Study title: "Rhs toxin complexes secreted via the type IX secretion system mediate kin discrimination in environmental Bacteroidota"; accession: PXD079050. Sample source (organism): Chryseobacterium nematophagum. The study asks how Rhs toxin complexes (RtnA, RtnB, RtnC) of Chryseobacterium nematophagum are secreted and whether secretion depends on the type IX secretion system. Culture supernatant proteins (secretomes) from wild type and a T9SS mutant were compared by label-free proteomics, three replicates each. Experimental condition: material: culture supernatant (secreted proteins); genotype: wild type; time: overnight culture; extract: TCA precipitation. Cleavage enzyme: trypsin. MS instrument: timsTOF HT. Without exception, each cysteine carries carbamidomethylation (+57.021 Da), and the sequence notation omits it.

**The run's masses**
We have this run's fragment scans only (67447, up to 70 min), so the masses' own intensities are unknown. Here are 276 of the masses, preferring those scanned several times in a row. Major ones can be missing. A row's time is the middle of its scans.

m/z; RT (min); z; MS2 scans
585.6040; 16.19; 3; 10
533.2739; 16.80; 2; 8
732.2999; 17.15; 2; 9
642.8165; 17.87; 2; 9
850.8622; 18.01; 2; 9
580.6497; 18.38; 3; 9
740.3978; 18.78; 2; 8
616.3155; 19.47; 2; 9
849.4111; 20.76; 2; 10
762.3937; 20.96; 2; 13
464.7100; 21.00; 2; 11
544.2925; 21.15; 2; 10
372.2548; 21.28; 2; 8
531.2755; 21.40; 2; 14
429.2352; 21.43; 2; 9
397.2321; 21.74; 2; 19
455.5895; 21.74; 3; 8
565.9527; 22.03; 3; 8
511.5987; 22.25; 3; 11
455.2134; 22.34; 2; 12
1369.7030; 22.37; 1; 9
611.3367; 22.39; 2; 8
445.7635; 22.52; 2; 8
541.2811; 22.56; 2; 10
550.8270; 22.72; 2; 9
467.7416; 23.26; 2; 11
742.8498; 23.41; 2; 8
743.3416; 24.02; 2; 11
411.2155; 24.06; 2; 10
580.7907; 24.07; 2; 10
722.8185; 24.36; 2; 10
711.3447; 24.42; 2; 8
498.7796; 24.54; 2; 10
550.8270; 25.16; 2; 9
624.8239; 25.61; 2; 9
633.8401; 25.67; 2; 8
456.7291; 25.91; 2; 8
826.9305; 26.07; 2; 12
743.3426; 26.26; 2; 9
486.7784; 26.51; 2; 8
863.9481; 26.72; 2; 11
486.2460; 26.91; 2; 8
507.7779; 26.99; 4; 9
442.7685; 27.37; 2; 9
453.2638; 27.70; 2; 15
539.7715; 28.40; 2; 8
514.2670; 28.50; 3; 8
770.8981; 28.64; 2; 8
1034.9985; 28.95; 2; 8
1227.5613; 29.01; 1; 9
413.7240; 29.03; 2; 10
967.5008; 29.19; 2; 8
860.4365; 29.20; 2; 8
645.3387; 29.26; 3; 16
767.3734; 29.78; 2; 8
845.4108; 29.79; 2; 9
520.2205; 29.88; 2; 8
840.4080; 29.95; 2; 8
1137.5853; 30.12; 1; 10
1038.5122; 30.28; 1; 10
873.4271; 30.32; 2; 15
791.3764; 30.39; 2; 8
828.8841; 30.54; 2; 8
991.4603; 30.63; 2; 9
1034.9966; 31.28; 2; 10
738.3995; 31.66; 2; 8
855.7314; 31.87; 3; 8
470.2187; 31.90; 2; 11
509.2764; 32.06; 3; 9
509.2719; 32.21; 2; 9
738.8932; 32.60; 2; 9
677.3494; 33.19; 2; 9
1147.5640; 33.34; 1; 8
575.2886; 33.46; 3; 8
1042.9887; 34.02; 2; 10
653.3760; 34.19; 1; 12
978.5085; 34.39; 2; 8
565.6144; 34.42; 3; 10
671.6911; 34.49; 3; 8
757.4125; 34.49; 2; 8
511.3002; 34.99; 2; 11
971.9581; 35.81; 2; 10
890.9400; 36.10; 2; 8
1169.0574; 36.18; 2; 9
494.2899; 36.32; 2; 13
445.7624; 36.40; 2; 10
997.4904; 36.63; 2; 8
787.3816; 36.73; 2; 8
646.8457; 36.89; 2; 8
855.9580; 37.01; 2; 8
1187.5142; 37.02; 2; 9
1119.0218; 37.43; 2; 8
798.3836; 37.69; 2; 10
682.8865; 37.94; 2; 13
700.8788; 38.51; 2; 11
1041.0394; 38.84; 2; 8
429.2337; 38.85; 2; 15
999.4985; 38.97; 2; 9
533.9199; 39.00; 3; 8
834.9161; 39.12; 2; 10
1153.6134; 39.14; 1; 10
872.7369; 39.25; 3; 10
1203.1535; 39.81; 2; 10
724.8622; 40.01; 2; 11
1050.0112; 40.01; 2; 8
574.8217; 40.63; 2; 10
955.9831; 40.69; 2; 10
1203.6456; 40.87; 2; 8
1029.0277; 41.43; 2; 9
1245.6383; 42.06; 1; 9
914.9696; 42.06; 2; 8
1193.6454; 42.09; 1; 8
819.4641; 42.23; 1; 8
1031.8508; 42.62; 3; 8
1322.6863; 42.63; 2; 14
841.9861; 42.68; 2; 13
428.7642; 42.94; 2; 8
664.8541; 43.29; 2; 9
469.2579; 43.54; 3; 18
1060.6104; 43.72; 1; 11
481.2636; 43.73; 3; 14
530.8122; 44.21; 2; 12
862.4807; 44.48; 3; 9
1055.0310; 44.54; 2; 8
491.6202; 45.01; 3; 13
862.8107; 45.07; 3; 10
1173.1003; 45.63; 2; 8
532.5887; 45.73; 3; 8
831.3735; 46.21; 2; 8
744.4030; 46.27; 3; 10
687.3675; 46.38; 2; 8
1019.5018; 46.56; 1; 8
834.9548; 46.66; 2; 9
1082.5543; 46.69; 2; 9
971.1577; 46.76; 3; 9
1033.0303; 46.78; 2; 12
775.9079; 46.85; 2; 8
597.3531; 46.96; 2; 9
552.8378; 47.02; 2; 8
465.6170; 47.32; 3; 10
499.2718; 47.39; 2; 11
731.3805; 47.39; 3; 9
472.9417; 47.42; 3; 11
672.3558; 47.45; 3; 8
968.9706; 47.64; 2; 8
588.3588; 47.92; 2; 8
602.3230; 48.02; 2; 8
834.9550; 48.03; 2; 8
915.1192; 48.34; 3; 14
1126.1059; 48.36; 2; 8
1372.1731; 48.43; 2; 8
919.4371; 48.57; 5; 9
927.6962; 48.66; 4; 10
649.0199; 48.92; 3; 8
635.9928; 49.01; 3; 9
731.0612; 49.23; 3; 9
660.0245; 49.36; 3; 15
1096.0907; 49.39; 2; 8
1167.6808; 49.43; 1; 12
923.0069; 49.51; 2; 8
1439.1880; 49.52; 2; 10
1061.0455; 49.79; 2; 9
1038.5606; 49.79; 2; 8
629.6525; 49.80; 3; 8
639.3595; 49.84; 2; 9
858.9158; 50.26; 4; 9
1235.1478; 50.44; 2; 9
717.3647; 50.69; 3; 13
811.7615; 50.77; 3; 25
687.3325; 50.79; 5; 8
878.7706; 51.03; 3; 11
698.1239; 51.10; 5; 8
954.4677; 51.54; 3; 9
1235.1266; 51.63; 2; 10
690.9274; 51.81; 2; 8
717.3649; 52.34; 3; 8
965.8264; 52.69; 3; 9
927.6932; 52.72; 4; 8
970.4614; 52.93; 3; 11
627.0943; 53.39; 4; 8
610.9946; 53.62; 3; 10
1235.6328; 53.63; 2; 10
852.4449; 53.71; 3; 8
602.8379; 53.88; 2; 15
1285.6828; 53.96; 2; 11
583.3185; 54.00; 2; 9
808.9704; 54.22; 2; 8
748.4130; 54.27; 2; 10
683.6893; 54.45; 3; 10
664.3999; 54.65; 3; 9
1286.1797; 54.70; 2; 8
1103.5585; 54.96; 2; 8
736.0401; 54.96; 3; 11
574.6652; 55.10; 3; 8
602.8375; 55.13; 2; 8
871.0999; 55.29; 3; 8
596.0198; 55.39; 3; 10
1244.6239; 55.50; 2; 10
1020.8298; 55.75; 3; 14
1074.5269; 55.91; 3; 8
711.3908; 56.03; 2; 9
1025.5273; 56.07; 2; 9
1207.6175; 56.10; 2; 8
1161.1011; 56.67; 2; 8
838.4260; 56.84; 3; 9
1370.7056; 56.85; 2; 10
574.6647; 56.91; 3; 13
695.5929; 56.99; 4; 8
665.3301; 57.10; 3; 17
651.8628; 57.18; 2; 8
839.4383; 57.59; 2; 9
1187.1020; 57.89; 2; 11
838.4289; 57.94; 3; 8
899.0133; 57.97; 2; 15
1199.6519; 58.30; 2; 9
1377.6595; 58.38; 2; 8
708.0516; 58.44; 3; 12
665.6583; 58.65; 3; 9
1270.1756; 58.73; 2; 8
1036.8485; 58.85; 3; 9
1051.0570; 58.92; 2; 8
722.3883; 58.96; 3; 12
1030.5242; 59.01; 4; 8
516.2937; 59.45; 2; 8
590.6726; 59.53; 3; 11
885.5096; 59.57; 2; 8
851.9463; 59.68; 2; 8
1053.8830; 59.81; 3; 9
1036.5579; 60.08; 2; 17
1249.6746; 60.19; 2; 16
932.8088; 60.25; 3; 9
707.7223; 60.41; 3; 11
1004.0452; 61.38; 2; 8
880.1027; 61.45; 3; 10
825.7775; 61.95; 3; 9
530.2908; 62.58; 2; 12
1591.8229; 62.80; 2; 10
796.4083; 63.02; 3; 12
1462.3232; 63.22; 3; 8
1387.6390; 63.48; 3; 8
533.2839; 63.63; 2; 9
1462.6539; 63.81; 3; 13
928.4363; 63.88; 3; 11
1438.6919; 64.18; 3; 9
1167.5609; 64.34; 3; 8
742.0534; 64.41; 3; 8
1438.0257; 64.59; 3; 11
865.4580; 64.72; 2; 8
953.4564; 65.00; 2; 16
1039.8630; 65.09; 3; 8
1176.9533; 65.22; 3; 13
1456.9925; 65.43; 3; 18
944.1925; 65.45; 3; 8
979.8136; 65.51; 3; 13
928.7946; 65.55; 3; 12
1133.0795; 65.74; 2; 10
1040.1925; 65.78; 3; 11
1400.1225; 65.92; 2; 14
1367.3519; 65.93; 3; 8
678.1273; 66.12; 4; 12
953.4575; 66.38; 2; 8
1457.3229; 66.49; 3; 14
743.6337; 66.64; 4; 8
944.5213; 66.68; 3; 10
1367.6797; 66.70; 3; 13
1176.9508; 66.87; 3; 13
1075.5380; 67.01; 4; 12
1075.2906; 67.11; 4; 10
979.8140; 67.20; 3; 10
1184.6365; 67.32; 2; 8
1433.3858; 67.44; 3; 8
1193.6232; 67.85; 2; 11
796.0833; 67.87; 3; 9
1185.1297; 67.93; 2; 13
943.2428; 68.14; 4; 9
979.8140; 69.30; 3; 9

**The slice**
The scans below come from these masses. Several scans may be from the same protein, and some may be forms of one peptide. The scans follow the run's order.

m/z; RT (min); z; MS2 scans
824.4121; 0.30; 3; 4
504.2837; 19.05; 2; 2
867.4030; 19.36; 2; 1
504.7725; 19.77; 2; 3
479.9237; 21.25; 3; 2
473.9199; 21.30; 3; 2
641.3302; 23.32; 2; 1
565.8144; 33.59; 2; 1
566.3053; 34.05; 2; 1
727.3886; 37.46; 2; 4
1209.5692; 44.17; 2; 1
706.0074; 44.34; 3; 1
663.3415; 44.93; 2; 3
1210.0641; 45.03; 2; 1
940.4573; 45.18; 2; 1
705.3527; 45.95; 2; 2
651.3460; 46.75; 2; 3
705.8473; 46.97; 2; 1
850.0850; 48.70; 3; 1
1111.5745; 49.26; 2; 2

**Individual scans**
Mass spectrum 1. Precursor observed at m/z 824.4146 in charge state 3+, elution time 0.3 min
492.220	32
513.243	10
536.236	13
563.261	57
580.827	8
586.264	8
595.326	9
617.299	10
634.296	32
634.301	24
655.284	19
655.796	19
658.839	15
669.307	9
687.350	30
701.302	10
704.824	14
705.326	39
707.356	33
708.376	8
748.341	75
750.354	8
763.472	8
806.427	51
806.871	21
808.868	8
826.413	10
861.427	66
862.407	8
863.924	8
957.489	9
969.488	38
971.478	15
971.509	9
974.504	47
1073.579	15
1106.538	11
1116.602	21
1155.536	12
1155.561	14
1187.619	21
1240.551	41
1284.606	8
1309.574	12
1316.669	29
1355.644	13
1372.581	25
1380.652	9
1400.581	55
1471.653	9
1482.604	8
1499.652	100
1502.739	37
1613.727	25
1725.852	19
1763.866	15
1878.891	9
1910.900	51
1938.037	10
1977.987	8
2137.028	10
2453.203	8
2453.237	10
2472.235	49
Assigned peaks:
y7+: 707.356
y8+: 806.427
y9+: 969.488
y11+: 1155.561
y12+: 1284.606
y13+: 1355.644
b10+: 1116.602
b11+: 1187.619
b12+: 1316.669
b12++: 658.839
b13++: 687.350
b14+: 1502.739
b20+: 2137.028
y12-NH3++: 634.296
y13-H2O++: 669.307
Candidates:
* VGEEVKVDLFAEGEYVDVTGTSK | 90%
Source protein: Large ribosomal subunit protein uL3 (rplC, A0A3M7LG11)
Likely interfering peptide: DGSYIKFEDNACVLLNAAGEMR/3 at m/z 825.05, with y4+ 492.220, b5+ 536.236, y5+ 563.261, y7+ 748.341, y8+ 861.427, y9+ 974.504, y10+ 1073.579, b11+ 1240.551, b12+ 1400.581, b13+ 1499.652, b17+ 1910.900

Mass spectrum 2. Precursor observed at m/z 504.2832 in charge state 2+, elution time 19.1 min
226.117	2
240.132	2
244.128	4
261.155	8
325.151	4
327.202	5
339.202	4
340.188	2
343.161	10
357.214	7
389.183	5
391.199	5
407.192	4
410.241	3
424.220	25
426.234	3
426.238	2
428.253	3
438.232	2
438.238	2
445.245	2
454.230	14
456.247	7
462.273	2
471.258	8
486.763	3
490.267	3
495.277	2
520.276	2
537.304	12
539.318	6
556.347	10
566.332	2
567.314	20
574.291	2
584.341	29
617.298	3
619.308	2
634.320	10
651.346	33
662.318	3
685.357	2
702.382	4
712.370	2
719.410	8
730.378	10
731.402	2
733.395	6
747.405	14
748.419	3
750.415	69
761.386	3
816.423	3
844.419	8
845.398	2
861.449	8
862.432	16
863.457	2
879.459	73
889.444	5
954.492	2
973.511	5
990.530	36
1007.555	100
Assigned peaks:
y2+: 261.155
y3+: 424.220
y4+: 537.304
y5+: 651.346
y6+: 750.415
y7+: 879.459
b3+: 357.214
b4+: 471.258
b5+: 584.341
b6+: 747.405
b7+: 861.449
y2-NH3+: 244.128
y3-NH3+: 407.192
y4-NH3+: 520.276
y5-NH3+: 634.320
y6-NH3+: 733.395
y7-NH3+: 862.432
b2-H2O+: 240.132
b3-H2O+: 339.202
b3-NH3+: 340.188
b4-NH3+: 454.230
b5-H2O+: 566.332
b5-NH3+: 567.314
b6-NH3+: 730.378
b7-NH3+: 844.419
a5+: 556.347
a6+: 719.410
precursor-H2O++: 495.277
precursor+: 1007.555
internal-EVN-H2O: 325.151
internal-VNL: 327.202
internal-EVN: 343.161
internal-NLY: 391.199
internal-EVNL: 456.247
internal-VNLY: 490.267
Candidates:
* KEVNLYNK | 99%
Source protein: DUF4403 family protein (D1632_02545, A0A3M7LI18)

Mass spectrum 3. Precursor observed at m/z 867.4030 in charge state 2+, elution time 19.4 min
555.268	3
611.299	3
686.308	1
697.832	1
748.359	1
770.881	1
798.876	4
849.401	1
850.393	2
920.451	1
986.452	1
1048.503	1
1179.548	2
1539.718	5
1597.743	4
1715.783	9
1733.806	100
Assigned peaks:
y5+: 611.299
y6+: 748.359
y7+: 849.401
y8+: 920.451
y9+: 1048.503
y10+: 1179.548
y14+: 1539.718
y15++: 798.876
b6+: 555.268
b7+: 686.308
b10+: 986.452
precursor+: 1733.806
Candidates:
* HGFGGVMQATHGQHNR | 99%
Source protein: Large ribosomal subunit protein uL3 (rplC, A0A3M7LG11)

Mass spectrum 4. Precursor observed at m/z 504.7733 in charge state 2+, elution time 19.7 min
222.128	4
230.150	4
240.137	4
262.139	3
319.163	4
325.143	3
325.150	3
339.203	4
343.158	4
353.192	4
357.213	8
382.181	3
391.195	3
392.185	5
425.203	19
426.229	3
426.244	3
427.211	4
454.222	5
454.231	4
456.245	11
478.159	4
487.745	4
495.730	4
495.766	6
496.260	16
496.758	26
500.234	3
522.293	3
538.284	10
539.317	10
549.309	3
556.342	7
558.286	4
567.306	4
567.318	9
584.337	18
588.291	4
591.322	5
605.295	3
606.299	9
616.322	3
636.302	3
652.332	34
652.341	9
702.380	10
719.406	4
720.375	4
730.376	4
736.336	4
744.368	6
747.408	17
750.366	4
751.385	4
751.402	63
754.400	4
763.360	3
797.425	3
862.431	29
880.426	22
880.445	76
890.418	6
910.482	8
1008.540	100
Compared with scan 2, the neutral mass is about 0.98 Da heavier. Shared peaks include that scan's b3+, b5+ and b6+. Moved by the same mass: scan 2's b7+ to 862.431, y2+ to 262.139, y3+ to 425.203, y4+ to 538.284, y5+ to 652.332.
Assigned peaks:
y2+: 262.139
y3+: 425.203
y4+: 538.284
y5+: 652.332
y6+: 751.402
y7+: 880.445
b3+: 357.213
b5+: 584.337
b6+: 747.408
b7+: 862.431
b2-H2O+: 240.137
b3-H2O+: 339.203
b4-NH3+: 454.231
b5-NH3+: 567.318
b6-NH3+: 730.376
a2+: 230.150
a5+: 556.342
a6+: 719.406
precursor-H2O++: 495.766
precursor-NH3++: 496.260
precursor+: 1008.540
internal-NLY: 391.195
internal-LYN[+0.9840]: 392.185
internal-EVNL: 456.245
Candidates:
* KEVNLYN[+0.9840]K | 99%
Source protein: DUF4403 family protein (D1632_02545, A0A3M7LI18)

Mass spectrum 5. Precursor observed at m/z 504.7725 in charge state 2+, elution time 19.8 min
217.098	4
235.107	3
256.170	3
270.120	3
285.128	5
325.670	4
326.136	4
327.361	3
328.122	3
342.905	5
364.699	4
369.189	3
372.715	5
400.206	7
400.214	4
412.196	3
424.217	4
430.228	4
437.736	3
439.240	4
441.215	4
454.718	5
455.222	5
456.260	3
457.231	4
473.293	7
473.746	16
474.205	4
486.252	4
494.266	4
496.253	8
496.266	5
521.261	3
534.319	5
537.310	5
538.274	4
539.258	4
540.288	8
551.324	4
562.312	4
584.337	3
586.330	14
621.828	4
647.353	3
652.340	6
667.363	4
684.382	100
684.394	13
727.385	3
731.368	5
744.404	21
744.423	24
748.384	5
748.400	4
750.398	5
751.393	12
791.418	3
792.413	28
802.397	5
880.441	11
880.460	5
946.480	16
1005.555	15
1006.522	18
Same precursor as scan 4 and at about the same time. A modification may sit on another residue here, which would move the fragments between the two sites. Shared peaks include that scan's y5+, y6+ and y7+.
Assigned peaks:
y3+: 424.217
y4+: 537.310
y5+: 652.340
y6+: 751.393
y7+: 880.441
b6+: 748.384
b4-NH3+: 455.222
b6-NH3+: 731.368
precursor-NH3++: 496.253
Candidates:
* KEVN[+0.9840]LYNK | 85%
Source protein: DUF4403 family protein (D1632_02545, A0A3M7LI18)

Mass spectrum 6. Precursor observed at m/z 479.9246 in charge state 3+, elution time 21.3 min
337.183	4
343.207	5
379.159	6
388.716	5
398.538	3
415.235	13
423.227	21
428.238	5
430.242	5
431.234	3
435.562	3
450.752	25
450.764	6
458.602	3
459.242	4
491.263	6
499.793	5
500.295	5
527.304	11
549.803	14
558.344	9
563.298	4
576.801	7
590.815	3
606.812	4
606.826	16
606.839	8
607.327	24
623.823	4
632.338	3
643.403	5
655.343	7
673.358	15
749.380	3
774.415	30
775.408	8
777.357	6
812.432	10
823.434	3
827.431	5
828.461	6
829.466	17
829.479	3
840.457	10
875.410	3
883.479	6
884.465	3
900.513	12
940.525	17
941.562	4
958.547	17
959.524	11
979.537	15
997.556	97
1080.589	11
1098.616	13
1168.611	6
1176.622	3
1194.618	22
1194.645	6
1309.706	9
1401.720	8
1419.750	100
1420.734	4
Assigned peaks:
y5+: 643.403
y7+: 829.466
y7++: 415.235
y8+: 900.513
y8++: 450.752
y9+: 997.556
y10+: 1098.616
y10++: 549.803
y11++: 606.826
y12+: 1309.706
y12++: 655.343
b12++: 632.338
y3-NH3+: 428.238
y4-NH3+: 527.304
y7-NH3+: 812.432
y8-NH3+: 883.479
y9-H2O+: 979.537
y10-H2O+: 1080.589
y11-H2O+: 1194.645
b8-H2O+: 777.357
b12-NH3++: 623.823
y11++ 13C: 607.327
Candidates:
* QPNTPAGEVVNRR | 99%
Source protein: TonB-dependent receptor (D1632_03275, A0A3M7LE47)

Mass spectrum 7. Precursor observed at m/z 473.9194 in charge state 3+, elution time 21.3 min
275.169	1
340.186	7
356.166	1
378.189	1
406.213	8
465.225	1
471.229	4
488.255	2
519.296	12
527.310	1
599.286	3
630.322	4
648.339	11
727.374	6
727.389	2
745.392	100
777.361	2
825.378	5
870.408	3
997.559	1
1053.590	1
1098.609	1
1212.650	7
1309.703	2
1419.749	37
Assigned peaks: -
Candidates: no confident match

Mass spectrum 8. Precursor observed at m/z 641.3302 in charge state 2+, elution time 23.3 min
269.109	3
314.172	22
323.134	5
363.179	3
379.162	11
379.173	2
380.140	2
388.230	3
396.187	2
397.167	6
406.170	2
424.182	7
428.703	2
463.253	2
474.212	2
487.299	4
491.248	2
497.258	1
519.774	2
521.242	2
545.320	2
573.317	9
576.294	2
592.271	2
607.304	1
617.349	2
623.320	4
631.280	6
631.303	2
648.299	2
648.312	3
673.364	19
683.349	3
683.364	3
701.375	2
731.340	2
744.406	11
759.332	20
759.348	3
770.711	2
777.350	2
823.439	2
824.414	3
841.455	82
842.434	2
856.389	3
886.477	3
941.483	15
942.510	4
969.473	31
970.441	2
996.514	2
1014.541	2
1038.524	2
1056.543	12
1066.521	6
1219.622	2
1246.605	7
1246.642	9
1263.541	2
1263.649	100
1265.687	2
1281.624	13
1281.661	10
Against scan 6, the neutral mass is about 156.11 Da lighter. Moved by the same mass: scan 6's y5+ to 487.299 (y4+ here), y7+ to 673.364 (y6+ here), y8+ to 744.406 (y7+ here), y9+ to 841.455 (y8+ here), y10+ to 942.510 (y9+ here).
Assigned peaks:
y3+: 388.230
y4+: 487.299
y6+: 673.364
y7+: 744.406
y8+: 841.455
y9+: 942.510
y10+: 1056.543
y8-H2O+: 823.439
y10-H2O+: 1038.524
y10-H2O++: 519.774
b3-NH3+: 323.134
b4-NH3+: 424.182
b5-NH3+: 521.242
b6-NH3+: 592.271
b7-H2O+: 648.312
b8-H2O+: 777.350
precursor+: 1281.661
Candidates:
* QPNTPAGEVVNR | 99%
Source protein: TonB-dependent receptor (D1632_03275, A0A3M7LE47)

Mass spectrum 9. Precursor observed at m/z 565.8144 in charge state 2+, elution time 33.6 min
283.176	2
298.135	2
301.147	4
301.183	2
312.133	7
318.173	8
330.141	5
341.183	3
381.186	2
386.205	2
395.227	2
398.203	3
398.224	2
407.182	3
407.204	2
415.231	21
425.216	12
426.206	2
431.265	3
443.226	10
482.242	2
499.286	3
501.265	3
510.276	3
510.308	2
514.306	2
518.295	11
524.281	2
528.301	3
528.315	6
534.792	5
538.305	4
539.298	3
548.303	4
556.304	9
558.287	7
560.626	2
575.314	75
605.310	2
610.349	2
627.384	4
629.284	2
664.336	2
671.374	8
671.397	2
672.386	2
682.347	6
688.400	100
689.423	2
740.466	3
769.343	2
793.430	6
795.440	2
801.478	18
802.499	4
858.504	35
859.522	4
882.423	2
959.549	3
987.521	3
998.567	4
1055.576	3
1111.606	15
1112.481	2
Assigned peaks:
y3+: 318.173
y4+: 431.265
y5+: 518.295
y6+: 575.314
y7+: 688.400
y8+: 801.478
y9+: 858.504
y10+: 959.549
b5+: 330.141
b6+: 443.226
b7+: 556.304
y3-NH3+: 301.147
y5-NH3+: 501.265
y6-NH3+: 558.287
y7-NH3+: 671.374
y11-H2O+: 998.567
y12-H2O+: 1055.576
y12-H2O++: 528.301
b5-H2O+: 312.133
b6-H2O+: 425.216
b7-H2O+: 538.305
b9-H2O+: 682.347
b10-H2O+: 795.440
a6+: 415.231
a7+: 528.315
Candidates:
* GGGTGILGSINGK | 99%
Source protein: TonB-dependent receptor (D1632_03275, A0A3M7LE47)

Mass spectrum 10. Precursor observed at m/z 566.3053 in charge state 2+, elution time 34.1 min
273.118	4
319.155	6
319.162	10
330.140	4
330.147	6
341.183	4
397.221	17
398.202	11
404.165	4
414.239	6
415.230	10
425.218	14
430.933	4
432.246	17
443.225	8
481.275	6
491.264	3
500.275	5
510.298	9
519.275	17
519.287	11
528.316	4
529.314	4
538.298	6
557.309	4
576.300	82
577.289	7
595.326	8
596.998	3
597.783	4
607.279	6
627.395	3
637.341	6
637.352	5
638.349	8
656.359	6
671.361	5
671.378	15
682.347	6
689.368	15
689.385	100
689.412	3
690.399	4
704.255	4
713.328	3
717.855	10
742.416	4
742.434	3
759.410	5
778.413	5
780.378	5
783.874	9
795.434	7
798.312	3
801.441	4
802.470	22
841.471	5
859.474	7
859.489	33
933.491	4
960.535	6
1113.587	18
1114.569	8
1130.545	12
Compared with scan 9, this peptide measures about 0.98 Da heavier. Shared peaks include that scan's b5+ and b6+. Moved by the same mass: scan 9's y3+ to 319.162, y4+ to 432.246, y5+ to 519.275, y6+ to 576.300, y7+ to 689.385.
Assigned peaks:
y3+: 319.162
y4+: 432.246
y5+: 519.275
y6+: 576.300
y7+: 689.385
y8+: 802.470
y9+: 859.489
y10+: 960.535
b4+: 273.118
b5+: 330.140
b6+: 443.225
y7-H2O+: 671.378
y9-H2O+: 841.471
y11-H2O++: 500.275
b6-H2O+: 425.218
b7-H2O+: 538.298
b8-H2O+: 595.326
b9-H2O+: 682.347
b10-H2O+: 795.434
a6+: 415.230
Candidates:
* GGGTGILGSIN[+0.9840]GK | 95%
Source protein: TonB-dependent receptor (D1632_03275, A0A3M7LE47)

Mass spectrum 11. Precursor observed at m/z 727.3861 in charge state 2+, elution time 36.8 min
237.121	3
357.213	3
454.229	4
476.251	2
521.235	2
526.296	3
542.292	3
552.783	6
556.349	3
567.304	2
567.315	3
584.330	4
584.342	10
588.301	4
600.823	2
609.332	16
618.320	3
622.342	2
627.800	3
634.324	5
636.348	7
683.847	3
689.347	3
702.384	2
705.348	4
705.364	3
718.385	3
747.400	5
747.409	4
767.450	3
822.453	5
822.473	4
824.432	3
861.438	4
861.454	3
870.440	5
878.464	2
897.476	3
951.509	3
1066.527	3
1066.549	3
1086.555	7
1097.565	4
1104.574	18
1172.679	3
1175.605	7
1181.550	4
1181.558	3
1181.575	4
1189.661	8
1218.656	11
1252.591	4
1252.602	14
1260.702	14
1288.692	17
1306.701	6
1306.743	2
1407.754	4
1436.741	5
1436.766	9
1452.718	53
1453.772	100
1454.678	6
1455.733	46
Compared with scan 4, the neutral mass is about 445.23 Da heavier. Recurring here: that scan's b3+, b5+ and b6+. Shifted by that mass: that scan's y3+ to 870.440 (y7+ here), y5+ to 1097.565 (y9+ here).
Assigned peaks:
y2+: 237.121
y7+: 870.440
y9+: 1097.565
b3+: 357.213
b5+: 584.342
b6+: 747.400
b7+: 861.454
b9+: 1104.574
b9++: 552.783
b10++: 609.332
b11+: 1288.692
b4-NH3+: 454.229
b5-NH3+: 567.315
b9-H2O+: 1086.555
b10-NH3++: 600.823
b11-NH3++: 636.348
a5+: 556.349
a11+: 1260.702
precursor-H2O++: 718.385
precursor+: 1453.772
internal-YNKN[+0.9840]: 521.235
Candidates:
* KEVNLYNKN[+0.9840]LAF | 90%
Source protein: DUF4403 family protein (D1632_02545, A0A3M7LI18)

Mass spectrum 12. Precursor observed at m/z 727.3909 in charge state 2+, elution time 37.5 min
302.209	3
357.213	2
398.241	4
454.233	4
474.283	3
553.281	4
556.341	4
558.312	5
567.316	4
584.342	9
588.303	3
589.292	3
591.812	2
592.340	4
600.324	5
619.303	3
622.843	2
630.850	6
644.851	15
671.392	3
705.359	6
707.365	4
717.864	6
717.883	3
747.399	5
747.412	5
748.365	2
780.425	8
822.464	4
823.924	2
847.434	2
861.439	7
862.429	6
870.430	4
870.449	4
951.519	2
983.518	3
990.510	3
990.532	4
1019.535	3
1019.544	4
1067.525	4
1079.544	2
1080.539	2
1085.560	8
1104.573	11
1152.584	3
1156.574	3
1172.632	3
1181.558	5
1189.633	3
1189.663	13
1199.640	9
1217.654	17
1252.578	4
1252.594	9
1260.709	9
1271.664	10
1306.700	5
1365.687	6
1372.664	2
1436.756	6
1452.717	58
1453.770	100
Same precursor as scan 11. A modification may sit on another residue here, which would move the fragments between the two sites. The peaks in common include that scan's b3+, b5+, b6+, b9+ and y7+.
Assigned peaks:
y5+: 592.340
y6+: 707.365
y7+: 870.430
y8+: 983.518
b3+: 357.213
b5+: 584.342
b6+: 747.399
b7+: 862.429
b8+: 990.532
b9+: 1104.573
b10+: 1217.654
b11++: 644.851
y9-NH3+: 1080.539
b4-NH3+: 454.233
b5-NH3+: 567.316
b10-H2O+: 1199.640
b10-H2O++: 600.324
b11-NH3+: 1271.664
a5+: 556.341
a10+: 1189.663
precursor+: 1453.770
Candidates:
* KEVNLYN[+0.9840]KNLAF | 95%
Source protein: DUF4403 family protein (D1632_02545, A0A3M7LI18)

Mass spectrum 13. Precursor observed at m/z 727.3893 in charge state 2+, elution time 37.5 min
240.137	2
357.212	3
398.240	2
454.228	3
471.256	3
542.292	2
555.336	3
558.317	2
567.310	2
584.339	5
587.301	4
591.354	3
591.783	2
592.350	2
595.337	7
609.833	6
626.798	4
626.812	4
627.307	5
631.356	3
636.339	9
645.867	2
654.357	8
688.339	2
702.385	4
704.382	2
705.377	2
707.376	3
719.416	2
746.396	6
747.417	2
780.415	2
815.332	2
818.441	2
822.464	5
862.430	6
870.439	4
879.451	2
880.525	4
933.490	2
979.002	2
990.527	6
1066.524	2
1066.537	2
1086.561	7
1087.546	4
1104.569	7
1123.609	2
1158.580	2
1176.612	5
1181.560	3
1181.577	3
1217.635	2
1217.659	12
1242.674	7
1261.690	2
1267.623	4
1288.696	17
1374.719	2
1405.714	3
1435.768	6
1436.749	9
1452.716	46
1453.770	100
The same precursor as scan 12 and at about the same time. Recurring here: that scan's b6+, b7+, b8+, b9+, b10+, y5+, y6+ and y7+.
Assigned peaks:
y5+: 592.350
y6+: 707.376
y7+: 870.439
b3+: 357.212
b4+: 471.256
b5+: 584.339
b6+: 747.417
b7+: 862.430
b8+: 990.527
b9+: 1104.569
b10+: 1217.659
b11+: 1288.696
b2-H2O+: 240.137
b4-NH3+: 454.228
b5-NH3+: 567.310
b9-H2O+: 1086.561
b9-NH3+: 1087.546
b11-NH3++: 636.339
a6+: 719.416
precursor+: 1453.770
Candidates:
* KEVNLYN[+0.9840]KNLAF | 99%
Source protein: DUF4403 family protein (D1632_02545, A0A3M7LI18)

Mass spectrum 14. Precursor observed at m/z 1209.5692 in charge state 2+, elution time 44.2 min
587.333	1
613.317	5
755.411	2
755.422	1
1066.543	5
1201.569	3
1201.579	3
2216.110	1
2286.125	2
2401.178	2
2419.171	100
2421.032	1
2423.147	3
Assigned peaks:
y6+: 587.333
y8+: 755.411
Candidates:
* WNQGGNVADFGANNAFPAGAGINR | 60%
Source protein: TonB-dependent receptor (D1632_03275, A0A3M7LE47), if the peptide is right

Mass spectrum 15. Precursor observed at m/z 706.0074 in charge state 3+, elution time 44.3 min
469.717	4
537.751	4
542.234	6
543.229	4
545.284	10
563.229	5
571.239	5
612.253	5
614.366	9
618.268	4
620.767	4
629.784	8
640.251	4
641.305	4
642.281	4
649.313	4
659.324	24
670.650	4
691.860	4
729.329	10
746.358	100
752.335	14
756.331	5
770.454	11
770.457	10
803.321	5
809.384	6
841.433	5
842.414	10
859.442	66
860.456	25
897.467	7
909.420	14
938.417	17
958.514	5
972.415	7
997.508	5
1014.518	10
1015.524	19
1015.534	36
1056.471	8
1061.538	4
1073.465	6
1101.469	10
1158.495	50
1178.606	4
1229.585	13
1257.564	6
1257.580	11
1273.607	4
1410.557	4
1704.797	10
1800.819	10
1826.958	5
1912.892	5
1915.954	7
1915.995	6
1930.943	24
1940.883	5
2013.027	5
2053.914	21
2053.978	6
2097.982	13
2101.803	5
Assigned peaks:
y4+: 545.284
y5+: 659.324
y6+: 746.358
y7+: 859.442
y8+: 958.514
y9+: 1015.534
y10+: 1178.606
y15++: 909.420
y16+: 1930.943
b7+: 752.335
b8+: 938.417
b8++: 469.717
b9+: 1101.469
b10+: 1158.495
b11+: 1257.564
y6-NH3+: 729.329
y7-H2O+: 841.433
y7-NH3+: 842.414
y9-H2O+: 997.508
y15-NH3+: 1800.819
y16-H2O+: 1912.892
b9-H2O++: 542.234
b10-NH3++: 571.239
b11-NH3++: 620.767
Candidates:
* ANINSHDWYGVLSNFNHK | 99%
Source protein: TonB-dependent receptor (D1632_03275, A0A3M7LE47)

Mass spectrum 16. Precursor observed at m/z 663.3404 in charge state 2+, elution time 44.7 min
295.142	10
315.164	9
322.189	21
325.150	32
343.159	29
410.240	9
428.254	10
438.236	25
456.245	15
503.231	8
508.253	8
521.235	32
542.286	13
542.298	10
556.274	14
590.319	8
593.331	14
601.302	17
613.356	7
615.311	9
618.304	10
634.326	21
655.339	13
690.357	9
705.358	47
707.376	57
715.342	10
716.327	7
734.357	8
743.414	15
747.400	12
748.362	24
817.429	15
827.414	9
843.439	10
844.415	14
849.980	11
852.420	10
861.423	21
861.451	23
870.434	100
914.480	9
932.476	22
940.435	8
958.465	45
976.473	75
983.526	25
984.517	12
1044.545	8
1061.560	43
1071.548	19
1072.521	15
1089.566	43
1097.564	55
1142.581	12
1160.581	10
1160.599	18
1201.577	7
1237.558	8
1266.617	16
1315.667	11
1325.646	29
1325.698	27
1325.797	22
Against scan 11, the neutral mass is about 128.09 Da lighter. Recurring here: that scan's y7+ and y9+. Moved by the same mass: scan 11's b5+ to 456.245 (b4+ here), b9+ to 976.473 (b8+ here), b11+ to 1160.599 (b10+ here).
Assigned peaks:
y5+: 593.331
y6+: 707.376
y7+: 870.434
y8+: 983.526
y9+: 1097.564
b3+: 343.159
b4+: 456.245
b7+: 861.451
b8+: 976.473
b9+: 1089.566
b10+: 1160.599
y6-NH3+: 690.357
b3-H2O+: 325.150
b4-H2O+: 438.236
b5-H2O+: 601.302
b6-H2O+: 715.342
b6-NH3+: 716.327
b7-H2O+: 843.439
b7-NH3+: 844.415
b8-H2O+: 958.465
b9-H2O+: 1071.548
b9-NH3+: 1072.521
b10-H2O+: 1142.581
a3+: 315.164
a4+: 428.254
a9+: 1061.560
internal-YNKN[+0.9840]: 521.235
Candidates:
* EVNLYNKN[+0.9840]LAF | 99%
Source protein: DUF4403 family protein (D1632_02545, A0A3M7LI18)

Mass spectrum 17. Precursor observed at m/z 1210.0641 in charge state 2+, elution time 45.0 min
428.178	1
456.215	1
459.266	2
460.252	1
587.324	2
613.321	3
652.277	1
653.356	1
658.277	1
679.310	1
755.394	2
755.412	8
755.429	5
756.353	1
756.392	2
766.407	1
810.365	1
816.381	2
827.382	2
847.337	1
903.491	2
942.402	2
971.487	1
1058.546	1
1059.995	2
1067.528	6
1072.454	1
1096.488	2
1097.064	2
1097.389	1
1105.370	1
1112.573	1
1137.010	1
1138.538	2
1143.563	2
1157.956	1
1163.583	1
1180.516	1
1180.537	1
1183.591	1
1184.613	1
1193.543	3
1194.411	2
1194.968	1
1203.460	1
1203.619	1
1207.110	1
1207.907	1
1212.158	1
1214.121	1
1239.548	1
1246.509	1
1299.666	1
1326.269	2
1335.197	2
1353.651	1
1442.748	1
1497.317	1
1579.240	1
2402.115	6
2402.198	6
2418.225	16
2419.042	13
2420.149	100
Assigned peaks:
y4+: 459.266
y6+: 587.324
y8+: 755.412
y22++: 1059.995
b8+: 827.382
b9+: 942.402
b10-NH3+: 1072.454
Candidates:
* WNQGGNVADFGANN[+0.9840]AFPAGAGINR | 40%
* WNQGGNVADFGAN[+0.9840]NAFPAGAGINR | 30%
* WNQGGNVADFGANNAFPAGAGINR isolated at M+1 | 5%
Source protein: TonB-dependent receptor (D1632_03275, A0A3M7LE47), if the peptide is right

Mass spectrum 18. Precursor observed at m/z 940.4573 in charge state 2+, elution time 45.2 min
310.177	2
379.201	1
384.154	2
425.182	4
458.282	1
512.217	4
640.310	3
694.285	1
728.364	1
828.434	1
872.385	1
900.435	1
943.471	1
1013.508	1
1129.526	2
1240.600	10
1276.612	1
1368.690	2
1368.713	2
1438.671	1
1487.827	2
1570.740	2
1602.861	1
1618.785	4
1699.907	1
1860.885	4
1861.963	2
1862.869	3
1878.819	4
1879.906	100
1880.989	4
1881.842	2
Assigned peaks:
y2+: 310.177
y6+: 872.385
y10+: 1240.600
y11+: 1368.690
y13+: 1618.785
b3+: 425.182
b4+: 512.217
b5+: 640.310
b12++: 728.364
b13+: 1570.740
b12-NH3+: 1438.671
precursor+: 1879.906
Candidates:
* NFYSKPIASFNWDYK | 99%
Source protein: TonB-dependent receptor (D1632_03275, A0A3M7LE47)

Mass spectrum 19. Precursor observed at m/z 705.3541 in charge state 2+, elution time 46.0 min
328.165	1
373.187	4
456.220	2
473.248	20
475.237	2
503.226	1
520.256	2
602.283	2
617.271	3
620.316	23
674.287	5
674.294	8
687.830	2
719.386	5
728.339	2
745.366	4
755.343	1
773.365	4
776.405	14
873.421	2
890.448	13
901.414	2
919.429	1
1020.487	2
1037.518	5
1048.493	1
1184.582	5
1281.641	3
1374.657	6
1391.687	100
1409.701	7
Assigned peaks:
y4+: 473.248
y5+: 620.316
y6+: 719.386
y7+: 776.405
y8+: 890.448
y9+: 1037.518
y10+: 1184.582
y11+: 1281.641
b3+: 373.187
b4+: 520.256
y4-NH3+: 456.220
y8-NH3+: 873.421
y9-NH3+: 1020.487
b4-NH3+: 503.226
b5-NH3+: 617.271
b6-NH3+: 674.294
b7-NH3+: 773.365
precursor+: 1409.701
Candidates:
* QPFFNGVFPSNR | 99%
Source protein: TonB-dependent receptor (D1632_03275, A0A3M7LE47)

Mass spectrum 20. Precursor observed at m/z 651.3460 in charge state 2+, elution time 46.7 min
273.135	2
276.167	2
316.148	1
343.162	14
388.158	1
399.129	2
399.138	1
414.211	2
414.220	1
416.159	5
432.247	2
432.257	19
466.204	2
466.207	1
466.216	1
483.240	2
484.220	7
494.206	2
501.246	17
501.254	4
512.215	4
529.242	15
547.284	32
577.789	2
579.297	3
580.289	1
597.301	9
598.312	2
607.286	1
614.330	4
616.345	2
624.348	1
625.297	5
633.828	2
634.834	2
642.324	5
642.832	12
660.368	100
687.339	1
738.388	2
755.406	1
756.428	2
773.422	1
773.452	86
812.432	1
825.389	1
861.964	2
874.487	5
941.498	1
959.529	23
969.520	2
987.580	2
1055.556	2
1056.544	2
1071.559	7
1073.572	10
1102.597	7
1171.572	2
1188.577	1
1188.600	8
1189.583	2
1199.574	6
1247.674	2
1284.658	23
Assigned peaks:
y2+: 276.167
y4+: 432.257
y5+: 547.284
y6+: 660.368
y7+: 773.452
y8+: 959.529
y9+: 1073.572
y10+: 1188.600
b3+: 343.162
b4+: 529.242
b5+: 642.324
b6+: 755.406
y7-NH3+: 756.428
y9-H2O+: 1055.556
y9-NH3+: 1056.544
y10-NH3+: 1171.572
b4-NH3+: 512.215
b5-NH3+: 625.297
b6-NH3+: 738.388
a4+: 501.246
a5+: 614.330
precursor-NH3++: 642.832
internal-NWI: 414.211
internal-DNW: 416.159
Candidates:
* IDNWIIDGVTR | 99%
Source protein: TonB-dependent receptor (D1632_03275, A0A3M7LE47)
Likely interfering peptide: SLDLDSIIAEVK/2 at m/z 651.86, with b3+ 316.148, y8+ 874.487, y9+ 987.580, y10+ 1102.597

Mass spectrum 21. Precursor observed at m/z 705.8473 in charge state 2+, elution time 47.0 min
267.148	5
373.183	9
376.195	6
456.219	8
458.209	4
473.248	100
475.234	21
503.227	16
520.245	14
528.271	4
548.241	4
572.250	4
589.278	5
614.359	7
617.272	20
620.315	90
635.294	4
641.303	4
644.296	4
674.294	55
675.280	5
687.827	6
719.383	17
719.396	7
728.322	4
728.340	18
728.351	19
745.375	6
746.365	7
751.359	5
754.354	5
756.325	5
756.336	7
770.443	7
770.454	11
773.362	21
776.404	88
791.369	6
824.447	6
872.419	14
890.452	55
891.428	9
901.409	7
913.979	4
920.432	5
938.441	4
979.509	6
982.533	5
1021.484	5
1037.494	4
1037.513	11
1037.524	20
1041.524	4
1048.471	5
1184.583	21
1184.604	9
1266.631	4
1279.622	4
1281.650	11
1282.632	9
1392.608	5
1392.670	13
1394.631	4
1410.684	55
Against scan 19, the neutral mass is about 0.99 Da heavier. The peaks in common include that scan's y4+, y5+, y6+, y7+, y8+, y9+, y10+ and y11+.
Assigned peaks:
y3+: 376.195
y4+: 473.248
y5+: 620.315
y6+: 719.383
y7+: 776.404
y8+: 890.452
y9+: 1037.513
y10+: 1184.583
y11+: 1281.650
b5+: 635.294
b7+: 791.369
b8+: 938.441
y4-NH3+: 456.219
b4-H2O+: 503.227
b5-H2O+: 617.272
b6-H2O+: 674.294
b6-NH3+: 675.280
b7-H2O+: 773.362
b8-H2O+: 920.432
precursor+: 1410.684
Candidates:
* Q[+0.9840]PFFNGVFPSNR | 95%
Source protein: TonB-dependent receptor (D1632_03275, A0A3M7LE47)

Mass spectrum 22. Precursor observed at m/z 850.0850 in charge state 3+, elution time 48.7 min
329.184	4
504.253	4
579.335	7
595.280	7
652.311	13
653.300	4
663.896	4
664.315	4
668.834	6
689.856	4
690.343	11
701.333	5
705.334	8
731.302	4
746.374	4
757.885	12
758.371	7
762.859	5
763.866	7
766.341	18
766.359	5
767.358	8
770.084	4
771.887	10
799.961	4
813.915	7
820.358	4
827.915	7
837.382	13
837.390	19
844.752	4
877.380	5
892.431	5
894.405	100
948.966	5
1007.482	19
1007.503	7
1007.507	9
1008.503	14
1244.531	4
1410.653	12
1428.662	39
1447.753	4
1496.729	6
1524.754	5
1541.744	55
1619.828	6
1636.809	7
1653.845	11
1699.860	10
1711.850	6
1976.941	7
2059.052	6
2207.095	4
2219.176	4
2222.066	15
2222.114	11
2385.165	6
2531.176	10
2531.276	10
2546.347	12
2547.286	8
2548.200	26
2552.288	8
Assigned peaks:
y4+: 595.280
y5+: 652.311
y6+: 766.341
y7+: 837.382
y8+: 894.405
y9+: 1007.482
y9++: 504.253
y19+: 2059.052
y20+: 2222.114
y21+: 2385.165
b12+: 1428.662
b13+: 1541.744
b14++: 827.915
b15+: 1711.850
b17++: 948.966
y7-NH3+: 820.358
y8-NH3+: 877.380
b12-H2O+: 1410.653
b13-NH3++: 762.859
b14-H2O+: 1636.809
internal-LTN: 329.184
Candidates:
* YYYGYHPGVLTNLLGANGYQER | 90%
Source protein: TonB-dependent receptor (D1632_03275, A0A3M7LE47)

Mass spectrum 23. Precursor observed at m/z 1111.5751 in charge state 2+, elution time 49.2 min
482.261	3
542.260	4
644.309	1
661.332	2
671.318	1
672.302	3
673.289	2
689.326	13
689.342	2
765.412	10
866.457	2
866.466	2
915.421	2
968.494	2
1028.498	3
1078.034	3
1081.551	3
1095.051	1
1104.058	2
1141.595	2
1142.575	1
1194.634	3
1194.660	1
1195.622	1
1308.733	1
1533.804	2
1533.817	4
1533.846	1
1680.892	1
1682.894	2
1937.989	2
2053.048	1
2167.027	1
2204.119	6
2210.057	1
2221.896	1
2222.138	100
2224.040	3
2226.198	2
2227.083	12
Assigned peaks:
y4+: 482.261
y7+: 765.412
y8+: 866.466
y10+: 1081.551
y11+: 1194.634
y14+: 1533.817
y15+: 1680.892
y17+: 1937.989
b5+: 542.260
b6+: 689.326
b8+: 915.421
b9+: 1028.498
b10+: 1141.595
b6-H2O+: 671.318
b6-NH3+: 672.302
a6+: 661.332
precursor+: 2222.138
Candidates:
* LGNQEFPEILNTTPSVYATK | 90%
Source protein: TonB-dependent receptor (D1632_03275, A0A3M7LE47)

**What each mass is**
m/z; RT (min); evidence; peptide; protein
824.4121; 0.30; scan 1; VGEEVKVDLFAEGEYVDVTGTSK; rplC
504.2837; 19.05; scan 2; KEVNLYNK; DUF4403 family protein (A0A3M7LI18)
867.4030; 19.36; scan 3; HGFGGVMQATHGQHNR; rplC
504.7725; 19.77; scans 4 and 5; KEVNLYN[+0.9840]K; DUF4403 family protein (A0A3M7LI18)
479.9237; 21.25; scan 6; QPNTPAGEVVNRR; TonB-dependent receptor (A0A3M7LE47)
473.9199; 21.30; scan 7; unknown; -
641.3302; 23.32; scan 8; QPNTPAGEVVNR; TonB-dependent receptor (A0A3M7LE47)
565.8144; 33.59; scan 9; GGGTGILGSINGK; TonB-dependent receptor (A0A3M7LE47)
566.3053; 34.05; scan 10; GGGTGILGSIN[+0.9840]GK; TonB-dependent receptor (A0A3M7LE47)
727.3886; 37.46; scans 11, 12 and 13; KEVNLYN[+0.9840]KNLAF; DUF4403 family protein (A0A3M7LI18)
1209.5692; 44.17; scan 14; WNQGGNVADFGANNAFPAGAGINR (uncertain); TonB-dependent receptor (A0A3M7LE47), if the peptide is right
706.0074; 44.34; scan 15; ANINSHDWYGVLSNFNHK; TonB-dependent receptor (A0A3M7LE47)
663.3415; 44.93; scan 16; EVNLYNKN[+0.9840]LAF; DUF4403 family protein (A0A3M7LI18)
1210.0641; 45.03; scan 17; WNQGGNVADFGANN[+0.9840]AFPAGAGINR (only a guess); TonB-dependent receptor (A0A3M7LE47), if the peptide is right
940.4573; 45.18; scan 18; NFYSKPIASFNWDYK; TonB-dependent receptor (A0A3M7LE47)
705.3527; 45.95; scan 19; QPFFNGVFPSNR; TonB-dependent receptor (A0A3M7LE47)
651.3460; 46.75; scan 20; IDNWIIDGVTR; TonB-dependent receptor (A0A3M7LE47)
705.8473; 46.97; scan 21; Q[+0.9840]PFFNGVFPSNR; TonB-dependent receptor (A0A3M7LE47)
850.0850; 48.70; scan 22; YYYGYHPGVLTNLLGANGYQER; TonB-dependent receptor (A0A3M7LE47)
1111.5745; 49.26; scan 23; LGNQEFPEILNTTPSVYATK; TonB-dependent receptor (A0A3M7LE47)

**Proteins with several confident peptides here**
- Scans 1 and 3: 2 peptides of Large ribosomal subunit protein uL3 (rplC, A0A3M7LG11). These scans cover residues 91-113 and 124-139 of its 207 residues.
- Scans 2, 4, 5, 11, 12, 13 and 16: 3 peptides of DUF4403 family protein (D1632_02545, A0A3M7LI18). These scans cover residues 432-443 of its 443 residues.
- Scans 6, 8, 9, 10, 15, 18, 19, 20, 21, 22 and 23: 9 peptides of TonB-dependent receptor (D1632_03275, A0A3M7LE47). These scans cover residues 70-89, 298-312, 330-342, 397-414, 429-450, 525-548 and 583-594 of its 867 residues. Scans 14 and 17 may belong here too.